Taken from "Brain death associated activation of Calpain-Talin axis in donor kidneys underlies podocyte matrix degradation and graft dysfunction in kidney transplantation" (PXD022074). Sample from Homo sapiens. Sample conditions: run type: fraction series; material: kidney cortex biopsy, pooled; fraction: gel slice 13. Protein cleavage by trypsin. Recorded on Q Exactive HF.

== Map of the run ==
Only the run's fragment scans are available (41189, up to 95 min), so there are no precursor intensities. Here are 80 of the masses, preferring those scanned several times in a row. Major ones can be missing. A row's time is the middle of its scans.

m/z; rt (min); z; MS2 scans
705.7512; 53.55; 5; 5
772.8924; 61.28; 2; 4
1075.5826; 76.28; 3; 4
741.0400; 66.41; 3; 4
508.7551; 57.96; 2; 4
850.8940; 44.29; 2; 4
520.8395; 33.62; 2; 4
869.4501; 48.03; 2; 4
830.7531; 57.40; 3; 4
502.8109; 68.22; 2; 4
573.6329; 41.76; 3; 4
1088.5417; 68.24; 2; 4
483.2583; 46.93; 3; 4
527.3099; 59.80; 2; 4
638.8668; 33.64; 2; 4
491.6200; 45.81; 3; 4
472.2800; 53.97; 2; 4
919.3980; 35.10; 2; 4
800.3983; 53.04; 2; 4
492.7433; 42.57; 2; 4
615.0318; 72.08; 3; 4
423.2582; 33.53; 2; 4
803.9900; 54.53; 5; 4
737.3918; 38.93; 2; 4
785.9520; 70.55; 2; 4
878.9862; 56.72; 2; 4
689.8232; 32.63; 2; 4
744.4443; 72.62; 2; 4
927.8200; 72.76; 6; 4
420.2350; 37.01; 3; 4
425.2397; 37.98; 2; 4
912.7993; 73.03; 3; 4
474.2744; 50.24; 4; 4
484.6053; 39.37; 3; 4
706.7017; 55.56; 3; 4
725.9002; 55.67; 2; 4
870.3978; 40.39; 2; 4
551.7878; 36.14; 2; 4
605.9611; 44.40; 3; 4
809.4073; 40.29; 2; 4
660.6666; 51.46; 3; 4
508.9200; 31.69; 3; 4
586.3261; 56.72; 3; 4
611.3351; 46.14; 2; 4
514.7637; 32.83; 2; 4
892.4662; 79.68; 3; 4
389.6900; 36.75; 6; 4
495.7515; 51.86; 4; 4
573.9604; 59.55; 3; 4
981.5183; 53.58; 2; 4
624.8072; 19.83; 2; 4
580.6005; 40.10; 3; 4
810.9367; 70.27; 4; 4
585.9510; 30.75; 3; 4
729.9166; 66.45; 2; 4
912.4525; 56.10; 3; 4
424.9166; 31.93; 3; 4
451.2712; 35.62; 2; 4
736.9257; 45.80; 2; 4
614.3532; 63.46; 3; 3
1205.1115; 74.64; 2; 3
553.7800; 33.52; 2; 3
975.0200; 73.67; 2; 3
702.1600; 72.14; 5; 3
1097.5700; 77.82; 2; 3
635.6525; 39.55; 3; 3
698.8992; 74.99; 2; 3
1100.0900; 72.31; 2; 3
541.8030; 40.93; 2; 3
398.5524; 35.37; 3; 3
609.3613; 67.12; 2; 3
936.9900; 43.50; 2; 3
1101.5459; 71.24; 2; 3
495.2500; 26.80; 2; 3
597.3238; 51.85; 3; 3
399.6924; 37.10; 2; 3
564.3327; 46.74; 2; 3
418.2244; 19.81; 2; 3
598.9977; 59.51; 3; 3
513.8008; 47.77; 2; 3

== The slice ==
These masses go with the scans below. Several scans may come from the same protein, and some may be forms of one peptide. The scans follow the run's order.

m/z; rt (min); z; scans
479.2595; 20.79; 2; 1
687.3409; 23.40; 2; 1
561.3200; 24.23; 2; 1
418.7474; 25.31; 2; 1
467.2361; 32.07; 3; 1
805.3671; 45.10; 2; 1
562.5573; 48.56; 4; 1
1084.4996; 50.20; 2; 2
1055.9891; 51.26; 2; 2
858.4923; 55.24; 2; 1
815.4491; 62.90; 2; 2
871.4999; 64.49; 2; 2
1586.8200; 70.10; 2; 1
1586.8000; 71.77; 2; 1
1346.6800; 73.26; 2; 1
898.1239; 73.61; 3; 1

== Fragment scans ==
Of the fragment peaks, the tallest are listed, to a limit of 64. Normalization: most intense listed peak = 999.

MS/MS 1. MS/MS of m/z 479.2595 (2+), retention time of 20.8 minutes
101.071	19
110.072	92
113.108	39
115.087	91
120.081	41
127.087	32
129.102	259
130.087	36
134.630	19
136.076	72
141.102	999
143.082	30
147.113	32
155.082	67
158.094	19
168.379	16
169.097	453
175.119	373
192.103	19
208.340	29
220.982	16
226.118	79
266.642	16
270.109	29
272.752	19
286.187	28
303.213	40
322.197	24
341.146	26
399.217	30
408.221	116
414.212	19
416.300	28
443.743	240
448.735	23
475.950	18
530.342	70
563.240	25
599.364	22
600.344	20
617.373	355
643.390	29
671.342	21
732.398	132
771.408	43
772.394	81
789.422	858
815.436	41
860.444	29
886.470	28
Top hit: not identified

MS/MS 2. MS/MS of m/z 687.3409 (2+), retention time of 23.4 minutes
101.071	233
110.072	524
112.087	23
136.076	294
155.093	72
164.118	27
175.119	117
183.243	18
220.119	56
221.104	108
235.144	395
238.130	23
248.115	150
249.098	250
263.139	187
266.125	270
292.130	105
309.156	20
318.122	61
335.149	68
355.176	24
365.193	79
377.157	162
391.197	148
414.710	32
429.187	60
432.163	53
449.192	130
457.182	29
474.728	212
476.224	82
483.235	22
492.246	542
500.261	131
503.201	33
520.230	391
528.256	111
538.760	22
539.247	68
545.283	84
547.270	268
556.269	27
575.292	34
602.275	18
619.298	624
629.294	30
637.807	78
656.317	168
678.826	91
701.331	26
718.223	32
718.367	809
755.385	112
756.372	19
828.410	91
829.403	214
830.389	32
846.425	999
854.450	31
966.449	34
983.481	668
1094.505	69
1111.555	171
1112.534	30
Top hit: VYQHQVVANC(cam)R, confident, 99%
Peak annotations:
y7	846.425
y6	718.367
y8	983.481
y5	619.298
y8(2+)	492.246
immonium H	110.072
a2	235.144
y4	520.230
immonium Y	136.076
int. QH	266.125
immonium Q	101.071
y7-NH3	829.403
b2	263.139
b5	656.317
b3	391.197
a4	500.261
y3	449.192
y1	175.119
b6	755.385
b4	528.256
int. YQ	292.130
p-NH3(2+)	678.826
int. HQV	365.193
y10(2+)	637.807
y9-NH3	1094.505
y2	335.149
y2-NH3	318.122
int. YQH	429.187
y3-NH3	432.163
y8-NH3	966.449
y4-NH3	503.201
b7	854.450
y10-NH3(2+)	629.294
y9(2+)	556.269
int. QH-CO	238.130
immonium R-NH3	112.087
y5-NH3	602.275

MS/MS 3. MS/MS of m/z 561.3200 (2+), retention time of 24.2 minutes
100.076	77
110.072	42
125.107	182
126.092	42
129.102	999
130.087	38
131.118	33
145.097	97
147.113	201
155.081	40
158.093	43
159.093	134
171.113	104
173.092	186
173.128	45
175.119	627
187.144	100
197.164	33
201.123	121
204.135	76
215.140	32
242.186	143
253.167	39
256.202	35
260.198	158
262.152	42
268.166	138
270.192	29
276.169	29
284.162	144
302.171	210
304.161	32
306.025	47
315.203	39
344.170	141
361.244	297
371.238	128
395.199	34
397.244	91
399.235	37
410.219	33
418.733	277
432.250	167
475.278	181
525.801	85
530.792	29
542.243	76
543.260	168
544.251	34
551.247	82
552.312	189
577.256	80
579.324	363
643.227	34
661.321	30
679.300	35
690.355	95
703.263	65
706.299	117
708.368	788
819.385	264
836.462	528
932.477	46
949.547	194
Top hit: ATLKEFKER, confident, 99%
Peak annotations:
y5	708.368
y1	175.119
y6	836.462
y4	579.324
y6(2+)	418.733
y7	949.547
p-H2O(2+)	552.312
b2	173.092
y7(2+)	475.278
int. LK	242.186
b3-H2O	268.166
int. TL-CO	187.144
a2	145.097
y5-H2O	690.355
b4-NH3	397.244
y8(2+)	525.801
y1-NH3	158.093
b2-H2O	155.081
y6-NH3(2+)	410.219
y2	304.161
int. TL	215.140
int. FK	276.169

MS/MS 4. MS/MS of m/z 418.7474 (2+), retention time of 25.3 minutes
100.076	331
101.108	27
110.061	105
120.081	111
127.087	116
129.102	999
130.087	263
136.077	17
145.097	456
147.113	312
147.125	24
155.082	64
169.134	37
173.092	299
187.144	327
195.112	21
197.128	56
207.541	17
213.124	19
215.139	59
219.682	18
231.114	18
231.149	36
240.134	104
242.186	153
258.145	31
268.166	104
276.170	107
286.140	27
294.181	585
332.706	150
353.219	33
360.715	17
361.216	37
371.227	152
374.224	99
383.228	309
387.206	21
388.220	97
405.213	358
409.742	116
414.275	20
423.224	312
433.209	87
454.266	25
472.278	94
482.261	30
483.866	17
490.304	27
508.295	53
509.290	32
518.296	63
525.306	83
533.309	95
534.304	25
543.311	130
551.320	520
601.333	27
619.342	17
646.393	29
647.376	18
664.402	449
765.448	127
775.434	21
Against scan 3, the neutral mass is about 285.15 Da lighter. Shared peaks include scan 3's b2. Moved by the same mass, divided by the ion's charge: scan 3's y4 to 294.181 (y2 here), y5 to 423.224 (y3 here), y6 to 551.320 (y4 here), y7 to 664.402 (y5 here), y7(2+) to 332.706 (y5(2+) here).
Top hit: ATLKEFK, confident, 99%
Peak annotations:
y1-H2O	129.102
y2	294.181
y4	551.320
a2	145.097
y5	664.402
y3-H2O	405.213
int. TL-CO	187.144
y1	147.113
y3	423.224
y6(2+)	383.228
b2	173.092
y1-NH3	130.087
int. LK	242.186
int. LKE	371.227
y5(2+)	332.706
b5	543.311
y6	765.448
p-H2O(2+)	409.742
immonium F	120.081
y2-H2O	276.170
int. KE-H2O	240.134
b3-H2O	268.166
y6-H2O(2+)	374.224
y4-H2O	533.309
int. TLKE	472.278
b5-H2O	525.306
b2-H2O	155.082
int. LKEF	518.296
int. TL	215.139
int. TL-H2O	197.128
int. LKE-H2O	353.219
int. KE	258.145
y5-H2O	646.393
immonium K	101.108
b4	414.275
y5-NH3	647.376

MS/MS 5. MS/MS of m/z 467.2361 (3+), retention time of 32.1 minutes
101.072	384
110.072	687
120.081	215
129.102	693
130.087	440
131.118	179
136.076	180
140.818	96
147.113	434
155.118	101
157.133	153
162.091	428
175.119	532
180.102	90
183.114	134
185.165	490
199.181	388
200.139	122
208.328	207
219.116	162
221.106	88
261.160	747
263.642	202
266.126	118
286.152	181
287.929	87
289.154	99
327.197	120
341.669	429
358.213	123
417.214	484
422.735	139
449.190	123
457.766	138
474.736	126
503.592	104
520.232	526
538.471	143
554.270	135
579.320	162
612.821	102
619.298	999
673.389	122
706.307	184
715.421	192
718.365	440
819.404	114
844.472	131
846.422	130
Compared with scan 2, the neutral mass is about 26.02 Da heavier. Shared peaks include scan 2's y1, y3, y4, y5, y6 and y7. Shifted by that mass: that scan's b2 to 289.154, b3 to 417.214, b4 to 554.270.
Top hit: (+26)-VYQHQVVANC(cam)R, fairly confident, 90%
Peak annotations:
y5	619.298
a2	261.160
immonium H	110.072
y1	175.119
y4	520.232
b3	417.214
y6	718.365
b5(2+)	341.669
immonium Q	101.072
immonium Y	136.076
b4	554.270
y7	846.422
y3	449.190
int. QH	266.126
b2	289.154

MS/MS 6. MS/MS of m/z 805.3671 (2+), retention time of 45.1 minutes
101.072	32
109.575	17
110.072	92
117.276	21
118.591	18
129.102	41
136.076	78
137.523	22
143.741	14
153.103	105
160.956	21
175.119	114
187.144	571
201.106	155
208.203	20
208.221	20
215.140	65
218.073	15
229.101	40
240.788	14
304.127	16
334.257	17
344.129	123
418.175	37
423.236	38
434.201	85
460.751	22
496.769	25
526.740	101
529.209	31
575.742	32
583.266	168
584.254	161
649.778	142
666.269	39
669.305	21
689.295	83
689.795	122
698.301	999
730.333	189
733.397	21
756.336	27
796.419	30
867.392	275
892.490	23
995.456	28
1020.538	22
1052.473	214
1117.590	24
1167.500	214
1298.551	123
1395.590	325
Top hit: TIPMDGQHFC(cam)FTR, confident, 99%
Peak annotations:
y11(2+)	698.301
a2	187.144
y11	1395.590
y6	867.392
y8	1052.473
y9	1167.500
y5	730.333
y4	583.266
y9(2+)	584.254
int. PM-CO	201.106
y10(2+)	649.778
y10	1298.551
int. PMD	344.129
y11-H2O(2+)+i	689.795
y1	175.119
y8(2+)	526.740
immonium H	110.072
y6(2+)	434.201
y11-H2O(2+)	689.295
b2	215.140
int. PM	229.101
int. PMDGQH	666.269
y3	423.236
immonium Q	101.072
y9-NH3(2+)	575.742
int. PMDGQ	529.209
y7	995.456

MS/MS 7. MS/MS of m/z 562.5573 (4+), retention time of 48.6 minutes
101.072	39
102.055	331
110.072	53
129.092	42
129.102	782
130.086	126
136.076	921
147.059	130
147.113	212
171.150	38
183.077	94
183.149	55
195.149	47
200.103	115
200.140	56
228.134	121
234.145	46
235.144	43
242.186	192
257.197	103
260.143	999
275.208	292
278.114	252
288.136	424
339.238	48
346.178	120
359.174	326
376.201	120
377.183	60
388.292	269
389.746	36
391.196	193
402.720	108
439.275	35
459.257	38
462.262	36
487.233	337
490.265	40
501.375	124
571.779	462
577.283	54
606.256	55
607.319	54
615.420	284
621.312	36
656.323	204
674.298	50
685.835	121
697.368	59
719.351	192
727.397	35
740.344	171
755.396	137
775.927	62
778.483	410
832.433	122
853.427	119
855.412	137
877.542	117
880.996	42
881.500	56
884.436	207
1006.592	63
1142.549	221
Top hit: (carb)-MLAQPLKDSDVEVYNIIKK, leaning, 80%; other, doubtful, 20%
Peak annotations:
a2	260.143
immonium Y	136.076
y1-H2O	129.102
b10(2+)	571.779
b2	288.136
y6	778.483
b4	487.233
immonium E	102.055
b3	359.174
y2	275.208
y5	615.420
y3	388.292
int. YN	278.114
b10	1142.549
y1	147.113
int. PLKDSD	656.323
int. YNI	391.196
int. LK	242.186
a1	147.059
y1-NH3	130.086
y4	501.375
int. NI	228.134
b12(2+)	685.835
y7	877.542
int. AQ	200.103
y2-H2O	257.197
y8	1006.592
y13(2+)	775.927
int. VYN	377.183
b6	697.368
int. NI-CO	200.140
y15(2+)+i	881.500
int. PLK	339.238
y15(2+)	880.996
int. VYNI	490.265
immonium Q	101.072
y6(2+)	389.746
b11(2+)	621.312
y7(2+)	439.275

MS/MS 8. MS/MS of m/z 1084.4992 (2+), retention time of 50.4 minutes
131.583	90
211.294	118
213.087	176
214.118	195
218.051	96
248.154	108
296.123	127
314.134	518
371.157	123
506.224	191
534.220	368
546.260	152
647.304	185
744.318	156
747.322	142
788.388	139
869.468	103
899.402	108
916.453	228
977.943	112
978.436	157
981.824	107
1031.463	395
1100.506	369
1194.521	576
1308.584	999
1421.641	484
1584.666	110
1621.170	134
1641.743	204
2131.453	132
Top hit: VNPDTGYINYDQLEE(cam)NAR, leaning, 70%; other, doubtful, 30%
Peak annotations:
y10	1308.584
y9	1194.521
int. PDT	314.134
y11	1421.641
y8	1031.463
int. PDTGY	534.220
y7	916.453
y13	1641.743
b2	214.118
int. INYD	506.224
int. PDTGYI	647.304
int. PD	213.087
y4	546.260
b7	747.322
y6	788.388
int. PDT-H2O	296.123
int. PDTG	371.157
y16(2+)	977.943

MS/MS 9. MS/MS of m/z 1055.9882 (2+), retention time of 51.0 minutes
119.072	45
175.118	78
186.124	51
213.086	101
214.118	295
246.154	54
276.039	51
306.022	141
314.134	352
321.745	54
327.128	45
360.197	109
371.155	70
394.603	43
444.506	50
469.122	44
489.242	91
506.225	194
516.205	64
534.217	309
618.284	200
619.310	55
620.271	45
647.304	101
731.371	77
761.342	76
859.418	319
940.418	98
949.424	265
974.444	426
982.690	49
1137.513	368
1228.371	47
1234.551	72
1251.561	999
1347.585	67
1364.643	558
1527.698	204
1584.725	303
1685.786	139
Top hit: VNPDTGYINYDQLEENAR, confident, 99%
Peak annotations:
y10	1251.561
y11	1364.643
b9	974.444
b10	1137.513
int. PDT	314.134
y7	859.418
int. PDTGY	534.217
y13	1584.725
b2	214.118
y16(2+)	949.424
y12	1527.698
y5	618.284
int. INYD	506.225
y14	1685.786
y3	360.197
int. PD	213.086
int. PDTGYI	647.304
y16-H2O(2+)	940.418
y4	489.242
y1	175.118
y6	731.371
b11-H2O	1234.551
int. PDTG	371.155
y2	246.154
a2	186.124
int. NPD	327.128

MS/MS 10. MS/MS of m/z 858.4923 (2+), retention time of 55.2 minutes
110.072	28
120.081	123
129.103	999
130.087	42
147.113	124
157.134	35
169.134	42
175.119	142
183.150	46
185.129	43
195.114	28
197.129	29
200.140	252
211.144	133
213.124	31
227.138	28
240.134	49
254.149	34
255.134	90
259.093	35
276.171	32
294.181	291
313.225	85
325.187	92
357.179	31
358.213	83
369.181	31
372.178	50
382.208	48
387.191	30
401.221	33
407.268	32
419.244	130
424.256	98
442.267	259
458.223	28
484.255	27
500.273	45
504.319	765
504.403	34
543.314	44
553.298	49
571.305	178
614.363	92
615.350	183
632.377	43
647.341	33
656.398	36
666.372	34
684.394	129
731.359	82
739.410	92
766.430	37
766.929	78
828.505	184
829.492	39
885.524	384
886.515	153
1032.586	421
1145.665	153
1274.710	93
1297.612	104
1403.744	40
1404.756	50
Top hit: IAKEEIFGPVQPLFK, confident, 99%
Peak annotations:
y1-H2O	129.103
y4	504.319
y9	1032.586
y8	885.524
y2	294.181
b4	442.267
int. AK	200.140
y7	828.505
y5-NH3	615.350
b5	571.305
y10	1145.665
int. PL	211.144
b6	684.394
y1	147.113
immonium F	120.081
b4-H2O	424.256
y11	1274.710
int. PVQ	325.187
b3	313.225
int. PLF	358.213
int. EEI	372.178
y12+i	1404.756
b5-H2O	553.298
int. GPVQ	382.208
int. PL-CO	183.150
int. KEEI	500.273
a5	543.314
y5	632.377
b2	185.129
y1-NH3	130.087
int. PV-CO	169.134
y12	1403.744
y13(2+)	766.430
a6	656.398
a2	157.134
int. EE	259.093
int. GPV	254.149
int. FGPV	401.221
y3	407.268
y2-H2O	276.171
int. PV	197.129
int. AKEE	458.223

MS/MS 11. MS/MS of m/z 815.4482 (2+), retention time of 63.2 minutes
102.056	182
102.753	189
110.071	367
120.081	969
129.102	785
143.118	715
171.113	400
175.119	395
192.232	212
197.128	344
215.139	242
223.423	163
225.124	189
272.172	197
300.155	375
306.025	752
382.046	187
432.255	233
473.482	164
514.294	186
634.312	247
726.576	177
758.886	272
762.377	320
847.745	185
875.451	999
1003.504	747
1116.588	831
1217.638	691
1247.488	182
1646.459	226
Top hit: GIELTLQIQSDTGVR, confident, 99%
Peak annotations:
y8	875.451
y10	1116.588
y9	1003.504
a2	143.118
y11	1217.638
b2	171.113
y1	175.119
b3	300.155
int. LT-H2O	197.128
y7	762.377
y6	634.312
int. LT	215.139
y4	432.255
b5	514.294
immonium E	102.056

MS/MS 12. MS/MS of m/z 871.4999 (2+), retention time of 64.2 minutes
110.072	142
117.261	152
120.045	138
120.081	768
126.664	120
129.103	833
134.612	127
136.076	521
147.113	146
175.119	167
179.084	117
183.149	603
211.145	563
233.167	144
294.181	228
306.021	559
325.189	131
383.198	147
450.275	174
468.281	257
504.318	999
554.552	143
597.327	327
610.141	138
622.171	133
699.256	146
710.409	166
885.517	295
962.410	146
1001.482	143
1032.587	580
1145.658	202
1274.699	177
Relative to scan 10, this peptide measures about 26.02 Da heavier. Shared peaks include that scan's y1, y2, y4, y8, y9, y10 and y11. Moved by the same mass: that scan's b2 to 211.145, b4 to 468.281, b5 to 597.327, b6 to 710.409.
Top hit: (+26)-IAKEEIFGPVQPLFK, leaning, 80%; other, doubtful, 20%
Peak annotations:
y4	504.318
y1-H2O	129.103
immonium F	120.081
a2	183.149
y9	1032.587
b2	211.145
b5	597.327
y8	885.517
b4	468.281
y2	294.181
y10	1145.658
y11	1274.699
b4-H2O	450.275
b6	710.409
y1	147.113
int. PVQ	325.189

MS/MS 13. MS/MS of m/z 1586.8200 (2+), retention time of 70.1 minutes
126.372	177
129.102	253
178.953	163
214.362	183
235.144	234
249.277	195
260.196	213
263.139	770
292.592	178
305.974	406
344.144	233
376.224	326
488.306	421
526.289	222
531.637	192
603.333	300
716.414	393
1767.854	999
Top hit: VYLASLETLDNGKPFQ(deam)ESYALDLDEVIK via the M+1 peak, tentative, 55%; VYLASLETLDNGKPFQESYALDLDEVIK via the M+2 peak, doubtful, 25%; VYLASLETLDN(deam)GKPFQESYALDLDEVIK via the M+1 peak, doubtful, 10%
Peak annotations for the leading candidate:
y15	1767.854
b2	263.139
y4	488.306
y6	716.414
b3	376.224
y5	603.333
y1-H2O	129.102
a2	235.144
int. DLD	344.144
y2	260.196

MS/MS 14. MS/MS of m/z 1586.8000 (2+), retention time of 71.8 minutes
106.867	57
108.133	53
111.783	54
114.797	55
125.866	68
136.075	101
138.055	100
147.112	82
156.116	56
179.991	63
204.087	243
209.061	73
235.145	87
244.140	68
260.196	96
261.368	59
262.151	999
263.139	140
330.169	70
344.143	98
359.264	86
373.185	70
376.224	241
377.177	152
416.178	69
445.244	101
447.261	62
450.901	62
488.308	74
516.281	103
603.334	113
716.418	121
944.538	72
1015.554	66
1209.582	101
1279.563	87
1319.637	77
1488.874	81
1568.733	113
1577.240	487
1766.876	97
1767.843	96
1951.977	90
Top hit: VYLASLETLDN(deam)GKPFQESYALDLDEVIK via the M+1 peak, fairly confident, 85%; other, doubtful, 15%
Peak annotations:
b3	376.224
b2	263.139
y6	716.418
y5	603.334
b5-H2O	516.281
immonium Y	136.075
int. LDN(deam)	344.143
y15	1766.876
y2	260.196
y17	1951.977
a2	235.145
y3	359.264
y1	147.112
y23(2+)	1319.637
y4	488.308
y8	944.538
int. PFQ	373.185
int. DN(deam)GK	416.178
y9	1015.554
b4	447.261

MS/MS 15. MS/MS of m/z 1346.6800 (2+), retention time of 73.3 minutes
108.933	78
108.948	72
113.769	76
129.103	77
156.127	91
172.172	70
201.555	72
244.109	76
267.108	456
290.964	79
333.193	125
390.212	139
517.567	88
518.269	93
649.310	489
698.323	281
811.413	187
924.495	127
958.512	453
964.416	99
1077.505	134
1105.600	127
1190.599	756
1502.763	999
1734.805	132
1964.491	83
Top hit: HEPVGVC(cam)GQIIPWNFPLVMQGWK, fairly confident, 90%
Peak annotations:
y12	1502.763
b11	1190.599
y5	649.310
b2	267.108
y8	958.512
y3	390.212
b10	1077.505
y9	1105.600
y2	333.193
b9	964.416
y4	518.269
y1-H2O	129.103
int. GW	244.109

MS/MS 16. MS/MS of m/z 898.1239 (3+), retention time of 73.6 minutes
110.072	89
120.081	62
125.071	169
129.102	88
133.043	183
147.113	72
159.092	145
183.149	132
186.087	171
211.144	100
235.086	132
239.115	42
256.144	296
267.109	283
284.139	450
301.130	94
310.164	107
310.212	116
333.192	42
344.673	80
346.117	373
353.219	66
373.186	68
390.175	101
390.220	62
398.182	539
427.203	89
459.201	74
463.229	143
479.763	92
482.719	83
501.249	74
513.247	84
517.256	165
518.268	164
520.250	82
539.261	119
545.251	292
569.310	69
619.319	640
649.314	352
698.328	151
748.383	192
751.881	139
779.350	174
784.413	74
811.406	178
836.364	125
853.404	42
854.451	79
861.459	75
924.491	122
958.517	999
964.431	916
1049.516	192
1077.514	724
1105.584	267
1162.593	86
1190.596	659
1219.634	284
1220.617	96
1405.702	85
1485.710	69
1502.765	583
Same neutral mass as scan 15, at another charge and at about the same time. The peaks in common include scan 15's b10, b11, y2, y4, y5, y8, y9 and y12.
Top hit: HEPVGVC(cam)GQIIPWNFPLVMQGWK, confident, 99%
Peak annotations:
y8	958.517
b9	964.431
b10	1077.514
b11	1190.596
b6	619.319
y12	1502.765
int. PWN	398.182
int. PW	284.139
int. C(cam)GQ	346.117
y5	649.314
int. PW-CO	256.144
int. PWNF	545.251
y10	1219.634
b2	267.109
y9	1105.584
y6	748.383
a10	1049.516
immonium C(cam)	133.043
b7	779.350
int. GQ	186.087
y4	518.268
immonium W	159.092
b4	463.229
y12(2+)	751.881
int. IP-CO	183.149
b8	836.364
b10(2+)	539.261
int. PLV	310.212
b6(2+)	310.164
b7(2+)	390.175
int. IP	211.144
int. WN	301.130
y8(2+)	479.763
immonium H	110.072
y1-H2O	129.102
y11	1405.702
int. PVGVC(cam)	513.247
b9(2+)	482.719
b5	520.250
y7	861.459
y4-NH3	501.249
int. C(cam)GQI	459.201
y1	147.113
int. PLVMQ	569.310
y3-NH3	373.186
int. PVGV	353.219
immonium F	120.081
a2	239.115
y2	333.192

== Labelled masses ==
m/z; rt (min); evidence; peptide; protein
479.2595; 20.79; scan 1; unlabelled; -
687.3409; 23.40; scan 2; VYQHQVVANC(cam)R; SHMT1
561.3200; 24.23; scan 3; ATLKEFKER; SHMT1
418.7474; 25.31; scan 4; ATLKEFK; SHMT1
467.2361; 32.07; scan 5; (+26)-VYQHQVVANC(cam)R; SHMT1
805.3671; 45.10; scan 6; TIPMDGQHFC(cam)FTR; ALDH1B1
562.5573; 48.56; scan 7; (carb)-MLAQPLKDSDVEVYNIIKK (uncertain); SHMT1, if the peptide is right
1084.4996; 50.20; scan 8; VNPDTGYINYDQLEE(cam)NAR (uncertain); SHMT1, if the peptide is right
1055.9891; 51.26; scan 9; VNPDTGYINYDQLEENAR; SHMT1
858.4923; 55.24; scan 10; IAKEEIFGPVQPLFK; ALDH1B1
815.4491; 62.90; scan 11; GIELTLQIQSDTGVR; SHMT1
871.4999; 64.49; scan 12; (+26)-IAKEEIFGPVQPLFK (uncertain); ALDH1B1, if the peptide is right
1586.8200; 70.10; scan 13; VYLASLETLDNGKPFQ(deam)ESYALDLDEVIK via the M+1 peak (uncertain); ALDH1B1
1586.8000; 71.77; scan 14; VYLASLETLDN(deam)GKPFQESYALDLDEVIK via the M+1 peak; ALDH1B1
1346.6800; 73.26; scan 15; HEPVGVC(cam)GQIIPWNFPLVMQGWK; ALDH1B1
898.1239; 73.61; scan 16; HEPVGVC(cam)GQIIPWNFPLVMQGWK; ALDH1B1

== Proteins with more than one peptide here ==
- Scans 2, 3, 4, 5, 9 and 11: 5 peptides of Serine hydroxymethyltransferase, cytosolic (SHMT1, P34896). These scans cover residues 174-191, 326-336 and 428-451 of its 483 residues. Scans 7 and 8 may belong here too.
- Scans 6, 10, 13, 14, 15 and 16: 4 peptides of Aldehyde dehydrogenase X, mitochondrial (ALDH1B1, P30837). These scans cover residues 117-144, 160-195 and 412-426 of its 517 residues. Scan 12 may belong here too.